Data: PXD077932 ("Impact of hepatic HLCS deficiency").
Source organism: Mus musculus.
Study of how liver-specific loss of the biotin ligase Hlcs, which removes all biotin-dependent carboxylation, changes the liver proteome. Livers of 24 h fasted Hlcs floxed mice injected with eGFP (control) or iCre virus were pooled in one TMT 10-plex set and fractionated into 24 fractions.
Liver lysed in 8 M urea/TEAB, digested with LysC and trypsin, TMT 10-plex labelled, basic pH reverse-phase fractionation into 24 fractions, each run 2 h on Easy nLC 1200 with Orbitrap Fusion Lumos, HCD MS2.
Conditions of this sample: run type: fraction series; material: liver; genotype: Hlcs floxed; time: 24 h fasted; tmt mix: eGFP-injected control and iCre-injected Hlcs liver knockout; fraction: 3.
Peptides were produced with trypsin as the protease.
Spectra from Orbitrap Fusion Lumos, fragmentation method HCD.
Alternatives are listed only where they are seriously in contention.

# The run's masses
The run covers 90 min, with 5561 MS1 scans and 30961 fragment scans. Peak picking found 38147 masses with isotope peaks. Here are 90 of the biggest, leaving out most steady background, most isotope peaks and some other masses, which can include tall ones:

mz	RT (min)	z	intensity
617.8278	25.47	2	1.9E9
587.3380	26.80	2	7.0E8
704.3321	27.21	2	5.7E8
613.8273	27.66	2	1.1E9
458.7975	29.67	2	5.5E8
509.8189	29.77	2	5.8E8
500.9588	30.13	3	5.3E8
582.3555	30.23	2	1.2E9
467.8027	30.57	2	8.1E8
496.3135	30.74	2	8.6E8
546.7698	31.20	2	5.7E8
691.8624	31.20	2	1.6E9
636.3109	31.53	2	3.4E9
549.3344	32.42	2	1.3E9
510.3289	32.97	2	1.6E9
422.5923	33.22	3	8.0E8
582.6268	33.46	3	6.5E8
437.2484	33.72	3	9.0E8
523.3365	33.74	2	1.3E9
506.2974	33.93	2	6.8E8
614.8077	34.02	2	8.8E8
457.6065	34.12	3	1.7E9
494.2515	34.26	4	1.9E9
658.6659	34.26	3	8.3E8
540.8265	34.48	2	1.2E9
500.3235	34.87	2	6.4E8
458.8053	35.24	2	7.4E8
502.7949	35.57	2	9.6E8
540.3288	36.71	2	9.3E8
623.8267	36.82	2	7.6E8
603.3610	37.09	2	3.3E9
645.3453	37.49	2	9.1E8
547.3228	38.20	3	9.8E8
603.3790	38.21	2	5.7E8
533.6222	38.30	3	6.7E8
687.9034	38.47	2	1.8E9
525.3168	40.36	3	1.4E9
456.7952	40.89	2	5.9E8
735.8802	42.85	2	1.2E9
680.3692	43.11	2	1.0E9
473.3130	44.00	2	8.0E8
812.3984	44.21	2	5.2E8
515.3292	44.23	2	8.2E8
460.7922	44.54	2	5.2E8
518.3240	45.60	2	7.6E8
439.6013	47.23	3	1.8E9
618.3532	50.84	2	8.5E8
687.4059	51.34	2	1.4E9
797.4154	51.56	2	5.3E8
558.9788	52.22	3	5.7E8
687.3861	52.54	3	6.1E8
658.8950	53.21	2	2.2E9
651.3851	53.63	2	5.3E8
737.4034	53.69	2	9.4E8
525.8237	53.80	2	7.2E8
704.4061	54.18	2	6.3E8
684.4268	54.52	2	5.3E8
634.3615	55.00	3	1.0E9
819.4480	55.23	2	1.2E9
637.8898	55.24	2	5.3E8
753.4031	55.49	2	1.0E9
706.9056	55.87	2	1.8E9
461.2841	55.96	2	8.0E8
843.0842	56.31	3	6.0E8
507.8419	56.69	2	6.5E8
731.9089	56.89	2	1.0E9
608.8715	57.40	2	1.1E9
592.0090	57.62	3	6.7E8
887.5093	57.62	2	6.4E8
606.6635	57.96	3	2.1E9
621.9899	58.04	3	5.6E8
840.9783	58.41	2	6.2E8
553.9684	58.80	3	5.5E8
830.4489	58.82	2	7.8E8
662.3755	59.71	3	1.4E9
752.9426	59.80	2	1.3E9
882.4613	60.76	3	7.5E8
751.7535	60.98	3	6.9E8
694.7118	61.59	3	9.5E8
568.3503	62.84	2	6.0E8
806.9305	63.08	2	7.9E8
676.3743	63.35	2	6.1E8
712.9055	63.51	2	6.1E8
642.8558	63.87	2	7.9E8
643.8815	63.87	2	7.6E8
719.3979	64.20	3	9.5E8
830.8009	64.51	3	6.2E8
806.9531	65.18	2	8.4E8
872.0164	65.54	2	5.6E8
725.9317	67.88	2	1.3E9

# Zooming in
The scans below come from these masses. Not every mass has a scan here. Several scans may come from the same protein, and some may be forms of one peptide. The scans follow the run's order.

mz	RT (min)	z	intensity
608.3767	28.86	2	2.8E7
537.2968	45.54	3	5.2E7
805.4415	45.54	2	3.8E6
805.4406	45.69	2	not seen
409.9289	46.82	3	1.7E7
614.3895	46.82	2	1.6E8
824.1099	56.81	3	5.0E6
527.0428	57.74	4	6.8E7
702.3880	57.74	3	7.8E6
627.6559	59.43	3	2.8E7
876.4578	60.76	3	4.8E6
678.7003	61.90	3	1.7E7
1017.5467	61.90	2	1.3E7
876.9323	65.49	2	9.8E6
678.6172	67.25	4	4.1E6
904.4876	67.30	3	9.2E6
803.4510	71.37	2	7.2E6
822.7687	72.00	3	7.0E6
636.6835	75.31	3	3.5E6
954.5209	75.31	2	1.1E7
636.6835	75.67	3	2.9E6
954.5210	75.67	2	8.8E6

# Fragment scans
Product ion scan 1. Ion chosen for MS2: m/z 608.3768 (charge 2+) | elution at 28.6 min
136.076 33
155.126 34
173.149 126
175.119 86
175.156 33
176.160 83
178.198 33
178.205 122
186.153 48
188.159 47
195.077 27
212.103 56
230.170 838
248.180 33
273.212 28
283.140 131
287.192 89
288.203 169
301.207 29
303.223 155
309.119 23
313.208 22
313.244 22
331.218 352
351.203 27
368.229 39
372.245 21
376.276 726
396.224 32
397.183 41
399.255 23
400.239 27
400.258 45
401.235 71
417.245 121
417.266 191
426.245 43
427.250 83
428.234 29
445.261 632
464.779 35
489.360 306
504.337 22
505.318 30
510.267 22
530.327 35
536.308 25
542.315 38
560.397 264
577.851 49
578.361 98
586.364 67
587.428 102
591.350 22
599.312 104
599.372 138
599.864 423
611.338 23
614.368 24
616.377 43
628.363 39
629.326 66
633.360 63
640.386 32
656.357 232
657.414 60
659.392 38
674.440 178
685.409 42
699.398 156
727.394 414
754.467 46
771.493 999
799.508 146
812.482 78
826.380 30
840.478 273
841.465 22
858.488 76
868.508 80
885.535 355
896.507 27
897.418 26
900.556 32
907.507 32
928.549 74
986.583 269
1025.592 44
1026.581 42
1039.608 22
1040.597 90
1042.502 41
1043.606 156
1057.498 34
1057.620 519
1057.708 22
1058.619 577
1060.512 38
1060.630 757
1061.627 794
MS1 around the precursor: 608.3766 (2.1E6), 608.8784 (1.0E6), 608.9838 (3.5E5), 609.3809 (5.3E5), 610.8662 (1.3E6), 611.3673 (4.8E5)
Interpreted peaks: 376.28 y1 +K(+229.16), 489.36 y2 +I, 560.40 y3 +A, 674.44 y4 +N, 771.49 y5 +P, 885.54 y6 +N, 331.22 b1 +(+229.16)-T, 445.26 b2 +N, 542.32 b3 +P, 656.36 b4 +N, 727.39 b5 +A, 840.48 b6 +I, 657.41 y4-NH3, 754.47 y5-NH3, 868.51 y6-NH3, 427.25 b2-H2O, 428.23 b2-NH3, 303.22 a1, 417.27 a2, 628.36 a4, 699.40 a5, 812.48 a6, 599.37 p-H2O^2, 599.86 p-NH3^2, 212.10 int NP, 283.14 int PNA, 396.22 int PNAI, 397.18 int NPNA, 230.17 intact tag
Leading candidate: (+229.16)-TNPNAIK(+229.16) (secure, 99%)

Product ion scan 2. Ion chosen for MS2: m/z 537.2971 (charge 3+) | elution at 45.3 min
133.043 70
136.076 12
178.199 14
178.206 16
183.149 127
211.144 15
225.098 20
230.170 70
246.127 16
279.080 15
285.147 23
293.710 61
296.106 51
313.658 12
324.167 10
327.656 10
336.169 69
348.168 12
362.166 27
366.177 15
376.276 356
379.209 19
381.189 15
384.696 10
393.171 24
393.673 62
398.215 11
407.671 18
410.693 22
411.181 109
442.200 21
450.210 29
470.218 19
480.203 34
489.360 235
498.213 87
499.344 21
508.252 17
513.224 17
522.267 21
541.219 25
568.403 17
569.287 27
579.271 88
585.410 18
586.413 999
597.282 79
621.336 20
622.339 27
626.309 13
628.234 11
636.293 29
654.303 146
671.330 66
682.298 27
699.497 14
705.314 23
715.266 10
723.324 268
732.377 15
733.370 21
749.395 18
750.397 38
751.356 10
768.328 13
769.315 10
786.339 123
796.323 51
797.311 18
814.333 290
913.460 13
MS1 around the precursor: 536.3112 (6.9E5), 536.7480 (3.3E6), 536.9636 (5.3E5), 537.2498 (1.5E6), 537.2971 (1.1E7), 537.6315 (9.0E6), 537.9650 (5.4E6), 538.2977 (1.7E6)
Interpreted peaks: 376.28 y1 +K(+229.16), 489.36 y2 +L, 586.41 y3 +P, 293.71 y3^2, 699.50 y4 +L, 411.18 b3 +C(+57.02)LH, 498.21 b4 +S, 597.28 b5 +V, 654.30 b6 +G, 327.66 b6^2, 814.33 b7 +C(+57.02), 407.67 b7^2, 568.40 y3-H2O, 393.17 b3-H2O, 480.20 b4-H2O, 579.27 b5-H2O, 636.29 b6-H2O, 796.32 b7-H2O, 133.04 a1, 246.13 a2, 470.22 a4, 569.29 a5, 626.31 a6, 786.34 a7, 183.15 int PL-CO, 211.14 int PL, 225.10 int HS, 324.17 int HSV, 381.19 int HSVG, 230.17 intact tag
Leading candidate: C(+57.02)LHSVGC(+57.02)PLPLK(+229.16) (secure, 99%)

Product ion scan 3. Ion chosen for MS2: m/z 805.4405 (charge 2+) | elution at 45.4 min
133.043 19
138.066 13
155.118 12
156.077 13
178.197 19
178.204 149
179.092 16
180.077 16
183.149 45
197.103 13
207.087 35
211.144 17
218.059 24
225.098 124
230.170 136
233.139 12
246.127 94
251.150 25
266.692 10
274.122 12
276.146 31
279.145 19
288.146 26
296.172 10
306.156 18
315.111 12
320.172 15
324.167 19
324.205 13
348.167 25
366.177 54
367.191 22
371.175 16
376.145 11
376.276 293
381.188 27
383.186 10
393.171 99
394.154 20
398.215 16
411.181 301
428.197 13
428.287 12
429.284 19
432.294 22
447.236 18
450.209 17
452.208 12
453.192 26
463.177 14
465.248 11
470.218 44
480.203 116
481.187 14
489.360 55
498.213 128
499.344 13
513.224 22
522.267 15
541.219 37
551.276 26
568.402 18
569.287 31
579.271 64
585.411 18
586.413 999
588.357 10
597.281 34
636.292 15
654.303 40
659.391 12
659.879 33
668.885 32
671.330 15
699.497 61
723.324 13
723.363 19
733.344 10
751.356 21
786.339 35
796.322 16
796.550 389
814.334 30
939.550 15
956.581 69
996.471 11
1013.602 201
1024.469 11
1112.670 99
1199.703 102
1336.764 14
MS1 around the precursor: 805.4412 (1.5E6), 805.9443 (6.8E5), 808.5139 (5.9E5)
Same neutral mass as scan 2, at another charge and at about the same time. Recurring here: scan 2's b4, b5, b6, b7, y1, y2, y3 and y4.
Interpreted peaks: 376.28 y1 +K(+229.16), 489.36 y2 +L, 586.41 y3 +P, 699.50 y4 +L, 796.55 y5 +P, 956.58 y6 +C(+57.02), 1013.60 y7 +G, 1112.67 y8 +V, 1199.70 y9 +S, 1336.76 y10 +H, 668.89 y10^2, 274.12 b2 +C(+57.02)L, 411.18 b3 +H, 498.21 b4 +S, 597.28 b5 +V, 654.30 b6 +G, 814.33 b7 +C(+57.02), 1024.47 b9 +PL, 568.40 y3-H2O, 939.55 y6-NH3, 659.88 y10-H2O^2, 393.17 b3-H2O, 480.20 b4-H2O, 579.27 b5-H2O, 636.29 b6-H2O, 796.32 b7-H2O, 133.04 a1, 246.13 a2, 383.19 a3, 470.22 a4, 569.29 a5, 786.34 a7, 996.47 a9, 183.15 int PL-CO, 197.10 int HS-CO, 207.09 int HS-H2O, 211.14 int PL, 218.06 int GC(+57.02), 225.10 int HS, 251.15 int LH, 306.16 int HSV-H2O, 315.11 int GC(+57.02)P, 324.17 int HSV, 371.18 int C(+57.02)PL, 381.19 int HSVG, 428.20 int GC(+57.02)PL, 230.17 intact tag
Leading candidate: C(+57.02)LHSVGC(+57.02)PLPLK(+229.16) (secure, 99%)

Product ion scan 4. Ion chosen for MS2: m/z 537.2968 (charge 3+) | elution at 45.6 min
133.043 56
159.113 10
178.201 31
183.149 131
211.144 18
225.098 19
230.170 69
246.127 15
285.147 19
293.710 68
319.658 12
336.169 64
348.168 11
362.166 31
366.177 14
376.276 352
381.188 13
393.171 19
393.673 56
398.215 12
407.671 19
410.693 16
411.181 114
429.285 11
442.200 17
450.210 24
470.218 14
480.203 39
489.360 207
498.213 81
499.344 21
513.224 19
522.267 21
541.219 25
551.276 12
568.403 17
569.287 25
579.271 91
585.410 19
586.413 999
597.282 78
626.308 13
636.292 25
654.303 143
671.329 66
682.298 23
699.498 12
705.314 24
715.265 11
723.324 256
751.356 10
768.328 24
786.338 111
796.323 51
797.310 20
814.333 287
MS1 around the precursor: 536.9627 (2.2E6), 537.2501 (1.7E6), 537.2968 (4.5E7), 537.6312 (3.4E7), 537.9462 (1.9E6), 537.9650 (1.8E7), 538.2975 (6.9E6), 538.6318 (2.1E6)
The same precursor as scan 2 and at about the same time. Shared peaks include that scan's b6, b7, b7^2, y1, y2, y3, y3^2 and y4.
Interpreted peaks: 376.28 y1 +K(+229.16), 489.36 y2 +L, 586.41 y3 +P, 293.71 y3^2, 699.50 y4 +L, 411.18 b3 +C(+57.02)LH, 498.21 b4 +S, 597.28 b5 +V, 654.30 b6 +G, 814.33 b7 +C(+57.02), 407.67 b7^2, 568.40 y3-H2O, 393.17 b3-H2O, 480.20 b4-H2O, 579.27 b5-H2O, 636.29 b6-H2O, 796.32 b7-H2O, 133.04 a1, 246.13 a2, 470.22 a4, 569.29 a5, 626.31 a6, 786.34 a7, 183.15 int PL-CO, 211.14 int PL, 225.10 int HS, 381.19 int HSVG, 230.17 intact tag
Leading candidate: C(+57.02)LHSVGC(+57.02)PLPLK(+229.16) (secure, 99%)

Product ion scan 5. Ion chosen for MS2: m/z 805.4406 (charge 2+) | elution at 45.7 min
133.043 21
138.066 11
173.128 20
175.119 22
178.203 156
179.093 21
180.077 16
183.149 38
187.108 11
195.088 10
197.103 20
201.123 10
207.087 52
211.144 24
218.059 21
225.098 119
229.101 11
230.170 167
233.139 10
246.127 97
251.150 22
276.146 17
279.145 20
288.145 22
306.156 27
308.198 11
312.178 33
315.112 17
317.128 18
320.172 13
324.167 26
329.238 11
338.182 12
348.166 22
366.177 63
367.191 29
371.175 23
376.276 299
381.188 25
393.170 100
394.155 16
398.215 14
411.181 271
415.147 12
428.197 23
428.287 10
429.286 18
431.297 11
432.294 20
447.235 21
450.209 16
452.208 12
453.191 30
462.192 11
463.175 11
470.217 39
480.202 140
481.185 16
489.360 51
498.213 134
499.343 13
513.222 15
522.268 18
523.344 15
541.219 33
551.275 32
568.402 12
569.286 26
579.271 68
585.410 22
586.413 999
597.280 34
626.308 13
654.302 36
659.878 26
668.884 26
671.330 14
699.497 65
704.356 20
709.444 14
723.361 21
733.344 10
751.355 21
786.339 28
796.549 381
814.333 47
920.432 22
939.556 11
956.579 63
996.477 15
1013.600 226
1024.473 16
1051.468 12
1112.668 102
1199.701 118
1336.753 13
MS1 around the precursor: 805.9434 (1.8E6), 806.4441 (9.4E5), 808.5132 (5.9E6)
The same precursor as scan 3 and at about the same time. The peaks in common include that scan's y4, y5, y6, y7, y8, y9, y10 and y10^2.
Interpreted peaks: 376.28 y1 +K(+229.16), 489.36 y2 +L, 586.41 y3 +P, 699.50 y4 +L, 796.55 y5 +P, 956.58 y6 +C(+57.02), 1013.60 y7 +G, 1112.67 y8 +V, 1199.70 y9 +S, 1336.75 y10 +H, 668.88 y10^2, 411.18 b3 +C(+57.02)LH, 498.21 b4 +S, 597.28 b5 +V, 654.30 b6 +G, 814.33 b7 +C(+57.02), 1024.47 b9 +PL, 568.40 y3-H2O, 939.56 y6-NH3, 659.88 y10-H2O^2, 393.17 b3-H2O, 480.20 b4-H2O, 579.27 b5-H2O, 133.04 a1, 246.13 a2, 470.22 a4, 569.29 a5, 626.31 a6, 786.34 a7, 996.48 a9, 183.15 int PL-CO, 187.11 int SV, 197.10 int HS-CO, 207.09 int HS-H2O, 211.14 int PL, 218.06 int GC(+57.02), 225.10 int HS, 251.15 int LH, 306.16 int HSV-H2O, 308.20 int PLP, 315.11 int GC(+57.02)P, 317.13 int VGC(+57.02), 320.17 int LHS-H2O, 324.17 int HSV, 338.18 int LHS, 371.18 int C(+57.02)PL, 381.19 int HSVG, 428.20 int GC(+57.02)PL, 230.17 intact tag
Leading candidate: C(+57.02)LHSVGC(+57.02)PLPLK(+229.16) (secure, 99%)

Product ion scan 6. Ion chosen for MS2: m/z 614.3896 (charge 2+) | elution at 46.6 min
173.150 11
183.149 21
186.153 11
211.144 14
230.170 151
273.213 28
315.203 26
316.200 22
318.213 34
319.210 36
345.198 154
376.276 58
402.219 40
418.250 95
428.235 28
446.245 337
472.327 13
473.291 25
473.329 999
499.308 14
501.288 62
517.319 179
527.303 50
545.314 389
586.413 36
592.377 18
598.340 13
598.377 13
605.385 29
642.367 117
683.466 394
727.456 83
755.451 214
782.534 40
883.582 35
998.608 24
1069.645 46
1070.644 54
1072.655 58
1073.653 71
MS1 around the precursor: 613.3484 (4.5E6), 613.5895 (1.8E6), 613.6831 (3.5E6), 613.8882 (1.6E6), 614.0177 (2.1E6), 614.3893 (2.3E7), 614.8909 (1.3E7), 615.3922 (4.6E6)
Interpreted peaks: 376.28 y1 +K(+229.16), 473.33 y2 +P, 586.41 y3 +I, 683.47 y4 +P, 782.53 y5 +V, 883.58 y6 +T, 345.20 b1 +(+229.16)-D, 446.25 b2 +T, 545.31 b3 +V, 642.37 b4 +P, 755.45 b5 +I, 428.24 b2-H2O, 527.30 b3-H2O, 418.25 a2, 517.32 a3, 727.46 a5, 605.39 p-H2O^2, 183.15 int PI-CO, 211.14 int PI, 230.17 intact tag
Leading candidate: (+229.16)-DTVPIPK(+229.16) (secure, 99%)

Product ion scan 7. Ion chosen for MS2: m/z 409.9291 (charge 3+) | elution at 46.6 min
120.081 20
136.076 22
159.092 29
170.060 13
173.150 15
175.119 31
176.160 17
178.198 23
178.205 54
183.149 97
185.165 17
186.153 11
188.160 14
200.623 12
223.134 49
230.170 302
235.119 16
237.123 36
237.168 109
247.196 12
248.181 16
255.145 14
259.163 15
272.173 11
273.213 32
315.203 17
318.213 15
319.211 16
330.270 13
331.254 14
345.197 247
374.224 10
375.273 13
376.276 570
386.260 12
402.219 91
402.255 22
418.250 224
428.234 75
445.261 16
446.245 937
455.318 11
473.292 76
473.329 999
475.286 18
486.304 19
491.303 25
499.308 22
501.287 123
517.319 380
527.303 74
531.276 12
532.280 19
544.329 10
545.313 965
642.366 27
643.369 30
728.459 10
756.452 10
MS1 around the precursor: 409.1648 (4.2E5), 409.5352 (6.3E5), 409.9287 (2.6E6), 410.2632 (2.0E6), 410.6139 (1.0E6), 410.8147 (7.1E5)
Same neutral mass as scan 6, in a different charge state and at about the same time. The peaks in common include that scan's b1, b2, b3, b4, y1 and y2.
Interpreted peaks: 376.28 y1 +K(+229.16), 473.33 y2 +P, 237.17 y2^2, 345.20 b1 +(+229.16)-D, 446.25 b2 +T, 545.31 b3 +V, 642.37 b4 +P, 455.32 y2-H2O, 428.23 b2-H2O, 527.30 b3-H2O, 418.25 a2, 517.32 a3, 230.17 intact tag
Leading candidate: (+229.16)-DTVPIPK(+229.16) (probable, 95%)

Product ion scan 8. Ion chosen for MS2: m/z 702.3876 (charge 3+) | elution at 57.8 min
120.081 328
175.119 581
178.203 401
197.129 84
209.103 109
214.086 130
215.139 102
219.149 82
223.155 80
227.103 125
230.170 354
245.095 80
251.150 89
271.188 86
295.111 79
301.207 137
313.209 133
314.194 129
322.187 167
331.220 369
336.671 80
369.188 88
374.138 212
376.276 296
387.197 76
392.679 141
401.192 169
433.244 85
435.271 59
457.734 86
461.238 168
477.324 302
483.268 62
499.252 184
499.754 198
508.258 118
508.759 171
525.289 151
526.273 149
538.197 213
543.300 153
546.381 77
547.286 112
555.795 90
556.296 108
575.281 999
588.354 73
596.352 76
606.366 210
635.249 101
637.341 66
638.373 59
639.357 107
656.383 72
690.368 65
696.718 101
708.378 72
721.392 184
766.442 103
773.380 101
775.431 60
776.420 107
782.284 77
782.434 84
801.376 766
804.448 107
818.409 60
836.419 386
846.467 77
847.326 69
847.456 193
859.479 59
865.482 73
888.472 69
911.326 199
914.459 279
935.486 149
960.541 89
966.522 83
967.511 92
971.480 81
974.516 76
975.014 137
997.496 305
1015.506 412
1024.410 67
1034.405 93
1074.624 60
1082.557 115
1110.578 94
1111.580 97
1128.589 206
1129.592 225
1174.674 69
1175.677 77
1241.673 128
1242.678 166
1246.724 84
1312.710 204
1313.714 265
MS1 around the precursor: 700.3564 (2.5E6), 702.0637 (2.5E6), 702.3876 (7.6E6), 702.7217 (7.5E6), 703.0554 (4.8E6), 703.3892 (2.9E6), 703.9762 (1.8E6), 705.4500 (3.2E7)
Interpreted peaks: 175.12 y1 +R, 331.22 y2 +R, 543.30 y4 +PD, 656.38 y5 +L, 596.35 y10^2, 301.21 b1 +(+229.16)-A, 461.24 b2 +C(+57.02), 575.28 b3 +N, 801.38 b5 +PE, 914.46 b6 +L, 1015.51 b7 +T, 1128.59 b8 +L, 1241.67 b9 +I, 1312.71 b10 +A, 313.21 y2-H2O, 314.19 y2-NH3, 525.29 y4-H2O, 526.27 y4-NH3, 638.37 y5-H2O, 639.36 y5-NH3, 775.43 y6-H2O, 776.42 y6-NH3, 846.47 y7-H2O, 847.46 y7-NH3, 960.54 y8-NH3, 1174.67 y10-NH3, 997.50 b7-H2O, 1110.58 b8-H2O, 433.24 a2, 547.29 a3, 773.38 a5, 696.72 p-NH3^3, 197.13 int LT-H2O, 209.10 int AH, 215.14 int LT, 223.16 int HL-CO, 227.10 int PE, 251.15 int HL, 322.19 int IAH, 369.19 int PDR, 435.27 int LIAH, 230.17 intact tag, 1111.58 b8-H2O 13C, 1129.59 b8 13C, 1175.68 y10-NH3 13C, 1242.68 b9 13C, 1313.71 b10 13C
Leading candidate: (+229.16)-AC(+57.02)NPELTLIAHLPDRR (secure, 99%)

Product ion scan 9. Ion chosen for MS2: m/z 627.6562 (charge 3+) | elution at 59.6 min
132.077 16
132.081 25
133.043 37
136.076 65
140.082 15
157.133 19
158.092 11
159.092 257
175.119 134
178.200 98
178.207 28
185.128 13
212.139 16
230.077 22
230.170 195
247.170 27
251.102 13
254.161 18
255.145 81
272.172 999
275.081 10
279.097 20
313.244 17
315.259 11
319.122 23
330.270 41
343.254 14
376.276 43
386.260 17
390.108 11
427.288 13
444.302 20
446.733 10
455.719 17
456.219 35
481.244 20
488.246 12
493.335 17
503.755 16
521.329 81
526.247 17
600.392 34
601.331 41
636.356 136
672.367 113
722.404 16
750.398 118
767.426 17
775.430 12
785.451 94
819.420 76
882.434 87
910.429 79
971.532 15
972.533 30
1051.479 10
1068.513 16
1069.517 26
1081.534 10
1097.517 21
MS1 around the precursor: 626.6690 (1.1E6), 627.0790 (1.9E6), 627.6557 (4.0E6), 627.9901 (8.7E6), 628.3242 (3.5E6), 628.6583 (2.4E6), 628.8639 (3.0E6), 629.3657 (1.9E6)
Interpreted peaks: 175.12 y1 +R, 272.17 y2 +P, 488.25 y4 +TD, 601.33 y5 +L, 672.37 y6 +A, 785.45 y7 +L, 971.53 y8 +W, 521.33 b2 +K(+229.16)Y, 636.36 b3 +D, 750.40 b4 +N, 910.43 b5 +C(+57.02), 455.72 b5^2, 158.09 y1-NH3, 254.16 y2-H2O, 255.15 y2-NH3, 330.27 a1, 493.34 a2, 722.40 a4, 882.43 a5, 157.13 int LA-CO, 185.13 int LA, 230.08 int DN, 251.10 int YD-CO, 275.08 int NC(+57.02), 279.10 int YD, 390.11 int DNC(+57.02), 133.04 imm C(cam), 136.08 imm Y, 159.09 imm W, 230.17 intact tag
Leading candidate: K(+229.16)YDNC(+57.02)WLALTDPR (favoured, 80%) or (+229.16)-KYDNC(+57.02)WLALTDPR (outside chance, 15%)

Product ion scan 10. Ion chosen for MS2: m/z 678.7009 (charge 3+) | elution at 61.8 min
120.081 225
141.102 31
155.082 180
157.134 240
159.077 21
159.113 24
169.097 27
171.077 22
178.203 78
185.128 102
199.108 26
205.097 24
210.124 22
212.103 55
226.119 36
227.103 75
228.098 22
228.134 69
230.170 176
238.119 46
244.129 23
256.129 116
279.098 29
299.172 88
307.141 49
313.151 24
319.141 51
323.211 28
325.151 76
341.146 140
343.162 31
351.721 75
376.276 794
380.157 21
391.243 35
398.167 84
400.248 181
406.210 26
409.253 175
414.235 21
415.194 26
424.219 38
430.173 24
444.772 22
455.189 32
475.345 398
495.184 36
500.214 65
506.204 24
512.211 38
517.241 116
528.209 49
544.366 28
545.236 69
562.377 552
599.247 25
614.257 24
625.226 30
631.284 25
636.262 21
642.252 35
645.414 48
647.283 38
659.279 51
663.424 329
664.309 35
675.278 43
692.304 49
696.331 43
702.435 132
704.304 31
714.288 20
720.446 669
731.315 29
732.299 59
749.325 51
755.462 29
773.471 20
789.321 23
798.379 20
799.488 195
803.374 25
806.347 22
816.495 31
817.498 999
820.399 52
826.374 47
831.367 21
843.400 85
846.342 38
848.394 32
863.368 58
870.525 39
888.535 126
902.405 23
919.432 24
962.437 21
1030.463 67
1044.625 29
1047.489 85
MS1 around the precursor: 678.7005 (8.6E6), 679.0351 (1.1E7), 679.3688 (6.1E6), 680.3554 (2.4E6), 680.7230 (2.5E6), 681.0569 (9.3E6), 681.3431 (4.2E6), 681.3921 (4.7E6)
Interpreted peaks: 376.28 y1 +K(+229.16), 475.35 y2 +V, 562.38 y3 +S, 663.42 y4 +T, 720.45 y5 +G, 817.50 y6 +P, 409.25 y6^2, 888.54 y7 +A, 444.77 y7^2, 1044.63 y9 +GV, 185.13 b2 +AI, 299.17 b3 +N, 696.33 b7, 843.40 b8 +F, 1047.49 b10 +FG, 544.37 y3-H2O, 645.41 y4-H2O, 323.21 y4-H2O^2, 702.44 y5-H2O, 351.72 y5-H2O^2, 799.49 y6-H2O, 400.25 y6-H2O^2, 870.53 y7-H2O, 826.37 b8-NH3, 1030.46 b10-NH3, 157.13 a2, 141.10 int AP-CO, 155.08 int PG, 159.08 int GT, 169.10 int AP, 199.11 int PE-CO, 205.10 int GF, 212.10 int NP, 226.12 int APG, 227.10 int PE, 228.13 int IN, 238.12 int PGT-H2O, 256.13 int PGT, 319.14 int NGF, 341.15 int NPE, 343.16 int PGTS, 398.17 int PENG, 455.19 int NPEN, 545.24 int PENGF, 692.30 int PENGFF, 120.08 imm F, 230.17 intact tag
Leading candidate: AINPENGFFGVAPGTSVK(+229.16) (secure, 99%)

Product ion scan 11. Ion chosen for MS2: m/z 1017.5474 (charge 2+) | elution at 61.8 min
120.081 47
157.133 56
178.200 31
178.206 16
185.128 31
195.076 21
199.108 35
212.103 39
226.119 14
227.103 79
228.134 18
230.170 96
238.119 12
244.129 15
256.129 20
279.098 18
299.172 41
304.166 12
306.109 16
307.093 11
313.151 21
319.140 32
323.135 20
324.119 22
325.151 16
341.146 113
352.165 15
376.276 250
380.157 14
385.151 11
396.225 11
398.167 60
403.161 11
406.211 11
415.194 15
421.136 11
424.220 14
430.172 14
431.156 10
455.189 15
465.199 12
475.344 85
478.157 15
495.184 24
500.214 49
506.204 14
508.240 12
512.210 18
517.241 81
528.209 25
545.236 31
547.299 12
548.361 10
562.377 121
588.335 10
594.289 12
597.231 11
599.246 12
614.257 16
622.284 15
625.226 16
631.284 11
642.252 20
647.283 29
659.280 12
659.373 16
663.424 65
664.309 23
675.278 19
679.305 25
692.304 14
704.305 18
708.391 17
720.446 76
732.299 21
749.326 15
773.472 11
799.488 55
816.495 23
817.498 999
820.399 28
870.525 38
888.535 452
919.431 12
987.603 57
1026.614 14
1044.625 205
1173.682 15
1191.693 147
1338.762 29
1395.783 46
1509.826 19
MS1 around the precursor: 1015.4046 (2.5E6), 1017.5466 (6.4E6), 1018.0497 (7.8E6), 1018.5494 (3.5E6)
The same neutral mass as scan 10, in a different charge state and at about the same time. Shared peaks include scan 10's y1, y2, y3, y4, y5, y6, y7 and y9.
Interpreted peaks: 376.28 y1 +K(+229.16), 475.34 y2 +V, 562.38 y3 +S, 663.42 y4 +T, 720.45 y5 +G, 817.50 y6 +P, 888.54 y7 +A, 987.60 y8 +V, 1044.63 y9 +G, 1191.69 y10 +F, 1338.76 y11 +F, 1395.78 y12 +G, 1509.83 y13 +N, 185.13 b2 +AI, 299.17 b3 +N, 396.23 b4 +P, 799.49 y6-H2O, 870.53 y7-H2O, 1026.61 y9-H2O, 1173.68 y10-H2O, 508.24 b5-NH3, 622.28 b6-NH3, 679.31 b7-NH3, 157.13 a2, 199.11 int PE-CO, 212.10 int NP, 226.12 int APG, 227.10 int PE, 228.13 int IN, 238.12 int PGT-H2O, 256.13 int PGT, 304.17 int FGV, 319.14 int NGF, 323.14 int NPE-H2O, 341.15 int NPE, 352.17 int GFF, 398.17 int PENG, 455.19 int NPEN, 545.24 int PENGF, 692.30 int PENGFF, 120.08 imm F, 230.17 intact tag
Leading candidate: AINPENGFFGVAPGTSVK(+229.16) (secure, 99%)

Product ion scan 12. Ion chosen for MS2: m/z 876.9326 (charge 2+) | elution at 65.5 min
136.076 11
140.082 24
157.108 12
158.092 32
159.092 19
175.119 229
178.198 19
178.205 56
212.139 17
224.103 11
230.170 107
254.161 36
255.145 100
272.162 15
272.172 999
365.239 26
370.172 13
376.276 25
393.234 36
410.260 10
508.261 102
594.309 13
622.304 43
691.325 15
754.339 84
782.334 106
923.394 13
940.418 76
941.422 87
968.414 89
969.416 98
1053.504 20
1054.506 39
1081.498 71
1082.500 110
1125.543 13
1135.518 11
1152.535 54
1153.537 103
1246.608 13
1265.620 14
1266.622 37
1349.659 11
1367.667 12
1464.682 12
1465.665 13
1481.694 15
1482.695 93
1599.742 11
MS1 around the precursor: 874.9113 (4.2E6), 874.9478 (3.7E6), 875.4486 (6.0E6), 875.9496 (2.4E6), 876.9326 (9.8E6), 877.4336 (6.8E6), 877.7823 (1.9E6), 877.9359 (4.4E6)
Interpreted peaks: 175.12 y1 +R, 272.17 y2 +P, 393.23 b1 +(+229.16)-Y, 508.26 b2 +D, 622.30 b3 +N, 782.33 b4 +C(+57.02), 968.41 b5 +W, 1081.50 b6 +L, 1152.54 b7 +A, 1265.62 b8 +L, 1481.69 b10 +TD, 157.11 y1-H2O, 158.09 y1-NH3, 254.16 y2-H2O, 255.15 y2-NH3, 370.17 y3-NH3, 1135.52 b7-NH3, 365.24 a1, 594.31 a3, 754.34 a4, 940.42 a5, 1053.50 a6, 136.08 imm Y, 159.09 imm W, 230.17 intact tag, 941.42 a5 13C, 969.42 b5 13C
Leading candidate: (+229.16)-YDNC(+57.02)WLALTDPR (secure, 99%)

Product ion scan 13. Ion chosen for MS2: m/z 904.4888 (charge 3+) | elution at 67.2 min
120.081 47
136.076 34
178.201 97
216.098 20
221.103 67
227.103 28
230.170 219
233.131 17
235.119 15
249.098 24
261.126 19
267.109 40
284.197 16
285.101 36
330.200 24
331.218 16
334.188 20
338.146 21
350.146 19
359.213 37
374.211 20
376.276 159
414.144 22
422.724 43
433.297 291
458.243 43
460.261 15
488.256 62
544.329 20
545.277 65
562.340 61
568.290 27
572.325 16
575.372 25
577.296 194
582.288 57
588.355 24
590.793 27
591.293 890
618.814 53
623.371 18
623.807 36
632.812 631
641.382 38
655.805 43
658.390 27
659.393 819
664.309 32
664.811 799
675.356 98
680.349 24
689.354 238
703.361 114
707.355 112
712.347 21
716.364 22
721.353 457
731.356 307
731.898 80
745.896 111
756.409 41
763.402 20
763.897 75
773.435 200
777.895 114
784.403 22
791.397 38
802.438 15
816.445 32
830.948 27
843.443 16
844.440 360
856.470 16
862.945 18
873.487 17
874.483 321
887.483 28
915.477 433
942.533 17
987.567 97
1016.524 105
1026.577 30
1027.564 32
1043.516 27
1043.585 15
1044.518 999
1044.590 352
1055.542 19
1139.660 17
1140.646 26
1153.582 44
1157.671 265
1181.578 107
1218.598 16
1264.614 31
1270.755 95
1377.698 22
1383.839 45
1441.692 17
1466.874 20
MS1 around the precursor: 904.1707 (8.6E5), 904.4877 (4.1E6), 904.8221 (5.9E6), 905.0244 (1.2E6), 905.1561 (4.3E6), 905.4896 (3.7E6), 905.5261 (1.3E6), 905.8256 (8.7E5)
Interpreted peaks: 376.28 y1 +K(+229.16), 433.30 y2 +G, 562.34 y3 +E, 659.39 y4 +P, 330.20 y4^2, 773.44 y5 +N, 874.48 y6 +T, 987.57 y7 +I, 1044.59 y8 +G, 1157.67 y9 +L, 1270.76 y10 +I, 1383.84 y11 +L, 359.21 b1 +(+229.16)-E, 488.26 b2 +E, 545.28 b3 +G, 731.36 b4 +W, 844.44 b5 +L, 915.48 b6 +A, 1044.52 b7 +E, 1181.58 b8 +H, 591.29 b8^2, 664.81 b9^2 +M(+15.99), 1441.69 b10 +L, 721.35 b10^2, 777.90 b11^2 +I, 862.95 b13^2 +LG, 544.33 y3-H2O, 641.38 y4-H2O, 756.41 y5-NH3, 856.47 y6-H2O, 1026.58 y8-H2O, 1027.56 y8-NH3, 1139.66 y9-H2O, 1140.65 y9-NH3, 1466.87 y12-CH4SO, 582.29 b8-H2O^2, 1264.61 b9-CH4SO, 655.81 b9-H2O^2, 1377.70 b10-CH4SO, 712.35 b10-H2O^2, 331.22 a1, 460.26 a2, 703.36 a4, 816.45 a5, 887.48 a6, 1016.52 a7, 1153.58 a8, 216.10 int TN, 227.10 int PE, 233.13 int M(+15.99)L-CO, 249.10 int EH-H2O, 261.13 int M(+15.99)L, 267.11 int EH, 284.20 int ILG, 285.10 int HM(+15.99), 338.15 int AEH, 374.21 int M(+15.99)LI, 414.14 int EHM(+15.99), 230.17 intact tag
Leading candidate: (+229.16)-EEGWLAEHM(+15.99)LILGITNPEGK(+229.16) (secure, 99%)

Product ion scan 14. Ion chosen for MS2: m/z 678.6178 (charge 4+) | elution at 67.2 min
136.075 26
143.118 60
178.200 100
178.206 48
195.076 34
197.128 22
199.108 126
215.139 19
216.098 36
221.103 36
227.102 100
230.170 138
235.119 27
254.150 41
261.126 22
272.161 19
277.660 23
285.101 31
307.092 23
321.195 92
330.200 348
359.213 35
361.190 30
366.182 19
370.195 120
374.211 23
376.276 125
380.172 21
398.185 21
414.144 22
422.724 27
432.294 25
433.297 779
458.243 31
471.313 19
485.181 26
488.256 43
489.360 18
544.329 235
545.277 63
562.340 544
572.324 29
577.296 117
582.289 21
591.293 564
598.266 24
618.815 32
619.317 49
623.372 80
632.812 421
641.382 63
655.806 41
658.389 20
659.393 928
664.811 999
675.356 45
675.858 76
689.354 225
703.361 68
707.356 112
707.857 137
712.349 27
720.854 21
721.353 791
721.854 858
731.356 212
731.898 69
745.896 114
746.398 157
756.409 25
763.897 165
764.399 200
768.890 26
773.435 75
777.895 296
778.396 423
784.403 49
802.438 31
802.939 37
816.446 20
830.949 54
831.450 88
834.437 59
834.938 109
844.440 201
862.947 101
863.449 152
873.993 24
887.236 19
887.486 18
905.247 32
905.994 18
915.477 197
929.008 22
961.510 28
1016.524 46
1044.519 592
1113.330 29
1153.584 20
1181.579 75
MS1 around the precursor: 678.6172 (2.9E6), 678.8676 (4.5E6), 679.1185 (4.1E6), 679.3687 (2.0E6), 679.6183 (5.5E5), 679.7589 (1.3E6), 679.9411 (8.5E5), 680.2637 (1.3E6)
Same neutral mass as scan 13, at another charge and at about the same time. Shared peaks include that scan's b11^2, b13^2, y1, y2, y3, y4, y4^2 and y5.
Interpreted peaks: 376.28 y1 +K(+229.16), 433.30 y2 +G, 562.34 y3 +E, 659.39 y4 +P, 330.20 y4^2, 773.44 y5 +N, 359.21 b1 +(+229.16)-E, 488.26 b2 +E, 545.28 b3 +G, 731.36 b4 +W, 844.44 b5 +L, 915.48 b6 +A, 1044.52 b7 +E, 1181.58 b8 +H, 591.29 b8^2, 664.81 b9^2 +M(+15.99), 721.35 b10^2 +L, 777.90 b11^2 +I, 834.44 b12^2 +L, 862.95 b13^2 +G, 544.33 y3-H2O, 641.38 y4-H2O, 321.20 y4-H2O^2, 756.41 y5-NH3, 582.29 b8-H2O^2, 655.81 b9-H2O^2, 712.35 b10-H2O^2, 768.89 b11-H2O^2, 703.36 a4, 816.45 a5, 887.49 a6, 1016.52 a7, 1153.58 a8, 197.13 int IT-H2O, 199.11 int PE-CO, 215.14 int IT, 216.10 int TN, 227.10 int PE, 254.15 int GIT-H2O, 261.13 int M(+15.99)L, 272.16 int GIT, 285.10 int HM(+15.99), 374.21 int M(+15.99)LI, 398.19 int HM(+15.99)L, 414.14 int EHM(+15.99), 485.18 int AEHM(+15.99), 230.17 intact tag, 721.85 b10^2 13C, 778.40 b11^2 13C, 834.94 b12^2 13C, 863.45 b13^2 13C
Leading candidate: (+229.16)-EEGWLAEHM(+15.99)LILGITNPEGK(+229.16) (secure, 99%)

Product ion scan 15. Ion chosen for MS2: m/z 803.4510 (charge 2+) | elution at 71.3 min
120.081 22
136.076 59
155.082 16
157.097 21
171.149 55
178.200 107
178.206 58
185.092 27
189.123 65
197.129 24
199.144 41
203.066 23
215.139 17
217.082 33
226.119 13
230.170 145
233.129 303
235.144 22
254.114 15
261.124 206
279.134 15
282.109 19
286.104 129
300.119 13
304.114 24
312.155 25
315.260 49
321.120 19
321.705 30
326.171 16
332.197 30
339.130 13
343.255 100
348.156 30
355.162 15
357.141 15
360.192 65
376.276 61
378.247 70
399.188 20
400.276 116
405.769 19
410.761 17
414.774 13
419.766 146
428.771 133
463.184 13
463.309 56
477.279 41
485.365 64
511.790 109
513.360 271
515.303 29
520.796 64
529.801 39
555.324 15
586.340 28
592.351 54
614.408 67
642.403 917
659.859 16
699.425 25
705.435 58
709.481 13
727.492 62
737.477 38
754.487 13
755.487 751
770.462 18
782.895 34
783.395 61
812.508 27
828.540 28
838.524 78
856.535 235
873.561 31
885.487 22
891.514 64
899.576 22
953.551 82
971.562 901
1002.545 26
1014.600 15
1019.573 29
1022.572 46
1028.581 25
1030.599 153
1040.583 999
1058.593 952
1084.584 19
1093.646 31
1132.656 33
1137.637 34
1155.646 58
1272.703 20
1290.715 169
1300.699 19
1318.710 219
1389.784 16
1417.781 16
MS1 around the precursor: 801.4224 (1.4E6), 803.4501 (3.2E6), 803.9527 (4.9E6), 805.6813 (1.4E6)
Interpreted peaks: 189.12 y2 +VA, 343.26 b1 +(+229.16)-I, 400.28 b2 +G, 513.36 b3 +I, 642.40 b4 +E, 755.49 b5 +L, 856.54 b6 +T, 971.56 b7 +D, 1058.59 b8 +S, 1155.65 b9 +P, 1318.71 b10 +Y, 1417.78 b11 +V, 737.48 b5-H2O, 838.52 b6-H2O, 953.55 b7-H2O, 1040.58 b8-H2O, 1137.64 b9-H2O, 1300.70 b10-H2O, 315.26 a1, 485.37 a3, 614.41 a4, 727.49 a5, 828.54 a6, 1030.60 a8, 1290.72 a10, 1389.78 a11, 157.10 int SP-CO, 171.15 int VV-CO, 185.09 int SP, 197.13 int LT-H2O, 199.14 int VV, 203.07 int DS, 215.14 int LT, 217.08 int TD, 233.13 int PY-CO, 261.12 int PY, 282.11 int DSP-H2O, 286.10 int TDS-H2O, 300.12 int DSP, 304.11 int TDS, 348.16 int SPY, 360.19 int PYV, 463.18 int DSPY, 136.08 imm Y, 230.17 intact tag
Leading candidate: (+229.16)-IGIELTDSPYVVA (secure, 99%)

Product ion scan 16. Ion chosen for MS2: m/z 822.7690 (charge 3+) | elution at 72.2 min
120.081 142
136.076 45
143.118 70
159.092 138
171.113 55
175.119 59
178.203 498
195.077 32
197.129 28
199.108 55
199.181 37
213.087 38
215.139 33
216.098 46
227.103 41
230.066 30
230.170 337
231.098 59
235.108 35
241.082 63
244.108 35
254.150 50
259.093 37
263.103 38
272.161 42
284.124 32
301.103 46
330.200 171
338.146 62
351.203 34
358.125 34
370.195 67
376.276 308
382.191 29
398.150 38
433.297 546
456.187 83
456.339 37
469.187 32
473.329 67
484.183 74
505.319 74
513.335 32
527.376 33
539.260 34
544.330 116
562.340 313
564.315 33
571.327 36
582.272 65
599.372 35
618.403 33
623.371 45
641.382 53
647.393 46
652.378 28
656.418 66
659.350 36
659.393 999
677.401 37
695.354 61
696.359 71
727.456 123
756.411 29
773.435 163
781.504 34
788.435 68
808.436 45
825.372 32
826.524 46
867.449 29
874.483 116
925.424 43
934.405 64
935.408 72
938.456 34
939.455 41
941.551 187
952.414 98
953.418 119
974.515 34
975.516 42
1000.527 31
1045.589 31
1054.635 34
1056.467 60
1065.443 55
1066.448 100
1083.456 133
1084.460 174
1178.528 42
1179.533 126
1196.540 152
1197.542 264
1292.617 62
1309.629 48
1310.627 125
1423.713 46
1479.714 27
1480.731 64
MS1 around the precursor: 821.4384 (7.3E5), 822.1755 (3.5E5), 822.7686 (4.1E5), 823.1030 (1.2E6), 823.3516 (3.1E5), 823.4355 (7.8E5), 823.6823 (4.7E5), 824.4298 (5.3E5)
Against scan 14, the neutral mass is about 245.16 Da lighter. Shared peaks include that scan's y1, y2, y3, y4, y4^2 and y5.
Interpreted peaks: 376.28 y1 +K(+229.16), 433.30 y2 +G, 562.34 y3 +E, 659.39 y4 +P, 330.20 y4^2, 773.44 y5 +N, 874.48 y6 +T, 259.09 b2 +EE, 952.41 b8, 1083.46 b9 +M, 1196.54 b10 +L, 1309.63 b11 +I, 544.33 y3-H2O, 641.38 y4-H2O, 756.41 y5-NH3, 241.08 b2-H2O, 484.18 b4-H2O, 934.41 b8-H2O, 1065.44 b9-H2O, 1178.53 b10-H2O, 231.10 a2, 143.12 int LG-CO, 171.11 int LG, 197.13 int IT-H2O, 199.11 int PE-CO, 215.14 int IT, 216.10 int TN, 227.10 int PE, 244.11 int GW, 254.15 int GIT-H2O, 272.16 int GIT, 284.12 int PEG, 338.15 int AEH, 382.19 int HML, 398.15 int EHM, 469.19 int AEHM, 159.09 imm W, 230.17 intact tag, 935.41 b8-H2O 13C, 1084.46 b9 13C
Leading candidate: EEGWLAEHMLILGITNPEGK(+229.16) (secure, 99%)

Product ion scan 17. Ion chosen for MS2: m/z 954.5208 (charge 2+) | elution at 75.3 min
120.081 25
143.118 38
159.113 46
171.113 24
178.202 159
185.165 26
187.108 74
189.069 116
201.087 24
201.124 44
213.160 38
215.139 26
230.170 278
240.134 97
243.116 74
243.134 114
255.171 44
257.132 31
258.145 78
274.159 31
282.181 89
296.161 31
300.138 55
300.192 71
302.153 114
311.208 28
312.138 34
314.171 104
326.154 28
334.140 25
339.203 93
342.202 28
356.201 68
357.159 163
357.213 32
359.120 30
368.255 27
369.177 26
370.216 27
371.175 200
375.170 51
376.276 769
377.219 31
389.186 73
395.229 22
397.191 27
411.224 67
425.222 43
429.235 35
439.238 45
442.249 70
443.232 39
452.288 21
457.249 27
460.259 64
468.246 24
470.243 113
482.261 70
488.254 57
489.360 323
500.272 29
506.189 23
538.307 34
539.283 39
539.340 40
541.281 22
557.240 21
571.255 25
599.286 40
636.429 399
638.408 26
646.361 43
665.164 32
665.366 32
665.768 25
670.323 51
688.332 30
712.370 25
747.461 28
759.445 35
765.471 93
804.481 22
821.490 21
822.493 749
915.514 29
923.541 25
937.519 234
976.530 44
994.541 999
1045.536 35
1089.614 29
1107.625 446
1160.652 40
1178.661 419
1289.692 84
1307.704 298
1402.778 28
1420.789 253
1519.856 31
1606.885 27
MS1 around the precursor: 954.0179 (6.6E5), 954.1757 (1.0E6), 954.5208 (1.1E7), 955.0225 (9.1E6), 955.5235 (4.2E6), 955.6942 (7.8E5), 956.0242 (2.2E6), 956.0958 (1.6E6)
Interpreted peaks: 376.28 y1 +K(+229.16), 489.36 y2 +I, 636.43 y3 +F, 765.47 y4 +E, 822.49 y5 +G, 937.52 y6 +D, 994.54 y7 +G, 1107.63 y8 +L, 1178.66 y9 +A, 1307.70 y10 +E, 1420.79 y11 +L, 1519.86 y12 +V, 1606.89 y13 +S, 189.07 b2 +MG, 302.15 b3 +I, 389.19 b4 +S, 488.25 b5 +V, 747.46 y4-H2O, 804.48 y5-H2O, 976.53 y7-H2O, 1089.61 y8-H2O, 1160.65 y9-H2O, 1289.69 y10-H2O, 1402.78 y11-H2O, 371.18 b4-H2O, 470.24 b5-H2O, 712.37 b7-H2O, 274.16 a3, 460.26 a5, 143.12 int GI-CO, 159.11 int SV-CO, 171.11 int GI, 185.17 int VL-CO, 187.11 int SV, 201.09 int EA, 201.12 int IS, 213.16 int VL, 215.14 int LE-CO, 240.13 int GIS-H2O, 243.13 int LE, 258.15 int GIS, 282.18 int ISV-H2O, 296.16 int LEA-H2O, 300.19 int ISV, 314.17 int LEA, 334.14 int GEF, 342.20 int VLE, 357.21 int GISV, 359.12 int GDGE, 429.24 int SVLE, 120.08 imm F, 230.17 intact tag
Leading candidate: MGISVLEALGDGEFIK(+229.16) (secure, 99%)

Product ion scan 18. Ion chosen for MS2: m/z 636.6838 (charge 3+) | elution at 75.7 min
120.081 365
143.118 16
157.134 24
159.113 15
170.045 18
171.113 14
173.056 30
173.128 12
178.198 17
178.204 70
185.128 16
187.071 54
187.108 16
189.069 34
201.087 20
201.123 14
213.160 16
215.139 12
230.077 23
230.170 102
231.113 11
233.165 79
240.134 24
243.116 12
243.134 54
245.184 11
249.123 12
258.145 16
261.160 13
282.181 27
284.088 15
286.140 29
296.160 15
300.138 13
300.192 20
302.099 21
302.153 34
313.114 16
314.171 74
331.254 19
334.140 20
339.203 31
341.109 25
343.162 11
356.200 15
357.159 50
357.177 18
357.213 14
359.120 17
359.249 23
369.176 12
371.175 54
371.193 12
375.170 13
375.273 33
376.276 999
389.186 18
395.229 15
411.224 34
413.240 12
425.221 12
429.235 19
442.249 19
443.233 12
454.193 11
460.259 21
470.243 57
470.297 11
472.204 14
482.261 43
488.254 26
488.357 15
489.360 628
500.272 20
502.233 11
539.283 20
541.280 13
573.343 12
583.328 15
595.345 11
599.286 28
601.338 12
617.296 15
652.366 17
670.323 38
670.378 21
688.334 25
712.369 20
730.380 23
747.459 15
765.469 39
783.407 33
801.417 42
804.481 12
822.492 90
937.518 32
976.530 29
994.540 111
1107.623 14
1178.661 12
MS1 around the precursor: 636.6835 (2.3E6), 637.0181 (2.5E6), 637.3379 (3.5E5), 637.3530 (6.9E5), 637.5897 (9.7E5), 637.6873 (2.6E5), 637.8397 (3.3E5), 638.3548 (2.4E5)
Same neutral mass as scan 17, in a different charge state and at about the same time. The peaks in common include that scan's y1, y2, y4, y5, y6, y7, y8 and y9.
Interpreted peaks: 376.28 y1 +K(+229.16), 489.36 y2 +I, 245.18 y2^2, 765.47 y4 +EF, 822.49 y5 +G, 937.52 y6 +D, 994.54 y7 +G, 1107.62 y8 +L, 1178.66 y9 +A, 189.07 b2 +MG, 302.15 b3 +I, 389.19 b4 +S, 488.25 b5 +V, 601.34 b6 +L, 730.38 b7 +E, 801.42 b8 +A, 359.25 y1-NH3, 747.46 y4-H2O, 804.48 y5-H2O, 460.26 y6-H2O^2, 976.53 y7-H2O, 371.18 b4-H2O, 470.24 b5-H2O, 583.33 b6-H2O, 712.37 b7-H2O, 783.41 b8-H2O, 573.34 a6, 143.12 int GI-CO, 157.13 int AL-CO, 159.11 int SV-CO, 171.11 int GI, 173.06 int GD, 173.13 int IS-CO, 185.13 int AL, 187.07 int GE, 187.11 int SV, 201.09 int EA, 201.12 int IS, 213.16 int VL, 215.14 int LE-CO, 230.08 int GDG, 233.17 int FI-CO, 240.13 int GIS-H2O, 243.13 int LE, 258.15 int GIS, 261.16 int FI, 282.18 int ISV-H2O, 284.09 int DGE-H2O, 286.14 int LGD, 296.16 int LEA-H2O, 300.19 int ISV, 302.10 int DGE, 314.17 int LEA, 334.14 int GEF, 343.16 int LGDG, 357.18 int ALGD, 357.21 int GISV, 359.12 int GDGE, 371.19 int EALG, 413.24 int VLEA, 429.24 int SVLE, 120.08 imm F, 230.17 intact tag
Leading candidate: MGISVLEALGDGEFIK(+229.16) (secure, 99%)

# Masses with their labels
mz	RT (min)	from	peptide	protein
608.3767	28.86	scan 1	(+229.16)-TNPNAIK(+229.16)	Pck1
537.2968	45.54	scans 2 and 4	C(+57.02)LHSVGC(+57.02)PLPLK(+229.16)	Pck1
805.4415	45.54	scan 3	C(+57.02)LHSVGC(+57.02)PLPLK(+229.16)	Pck1
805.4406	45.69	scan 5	C(+57.02)LHSVGC(+57.02)PLPLK(+229.16)	Pck1
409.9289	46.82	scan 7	(+229.16)-DTVPIPK(+229.16)	Pck1
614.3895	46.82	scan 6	(+229.16)-DTVPIPK(+229.16)	Pck1
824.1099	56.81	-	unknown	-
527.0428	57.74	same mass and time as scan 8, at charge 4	(+229.16)-AC(+57.02)NPELTLIAHLPDRR	Pck1
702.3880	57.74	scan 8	(+229.16)-AC(+57.02)NPELTLIAHLPDRR	Pck1
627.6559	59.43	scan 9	K(+229.16)YDNC(+57.02)WLALTDPR (site uncertain)	Pck1
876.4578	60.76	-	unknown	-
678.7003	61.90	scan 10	AINPENGFFGVAPGTSVK(+229.16)	Pck1
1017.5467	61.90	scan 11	AINPENGFFGVAPGTSVK(+229.16)	Pck1
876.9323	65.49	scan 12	(+229.16)-YDNC(+57.02)WLALTDPR	Pck1
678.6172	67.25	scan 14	(+229.16)-EEGWLAEHM(+15.99)LILGITNPEGK(+229.16)	Pck1
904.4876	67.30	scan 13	(+229.16)-EEGWLAEHM(+15.99)LILGITNPEGK(+229.16)	Pck1
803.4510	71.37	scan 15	(+229.16)-IGIELTDSPYVVA	Pck1
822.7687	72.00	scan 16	EEGWLAEHMLILGITNPEGK(+229.16)	Pck1
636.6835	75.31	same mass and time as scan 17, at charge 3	MGISVLEALGDGEFIK(+229.16)	Pck1
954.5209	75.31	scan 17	MGISVLEALGDGEFIK(+229.16)	Pck1
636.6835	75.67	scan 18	MGISVLEALGDGEFIK(+229.16)	Pck1
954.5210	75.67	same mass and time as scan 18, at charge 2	MGISVLEALGDGEFIK(+229.16)	Pck1

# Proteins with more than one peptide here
- Scans 1, 2, 3, 4, 5, 6, 7, 8, 9, 10, 11, 12, 13, 14, 15, 16, 17 and 18: 10 peptides of Phosphoenolpyruvate carboxykinase, cytosolic [GTP] (Pck1, Q9Z2V4). These scans cover residues 71-83, 101-107, 156-168, 176-203, 211-226, 257-276 and 325-349 of its 622 residues.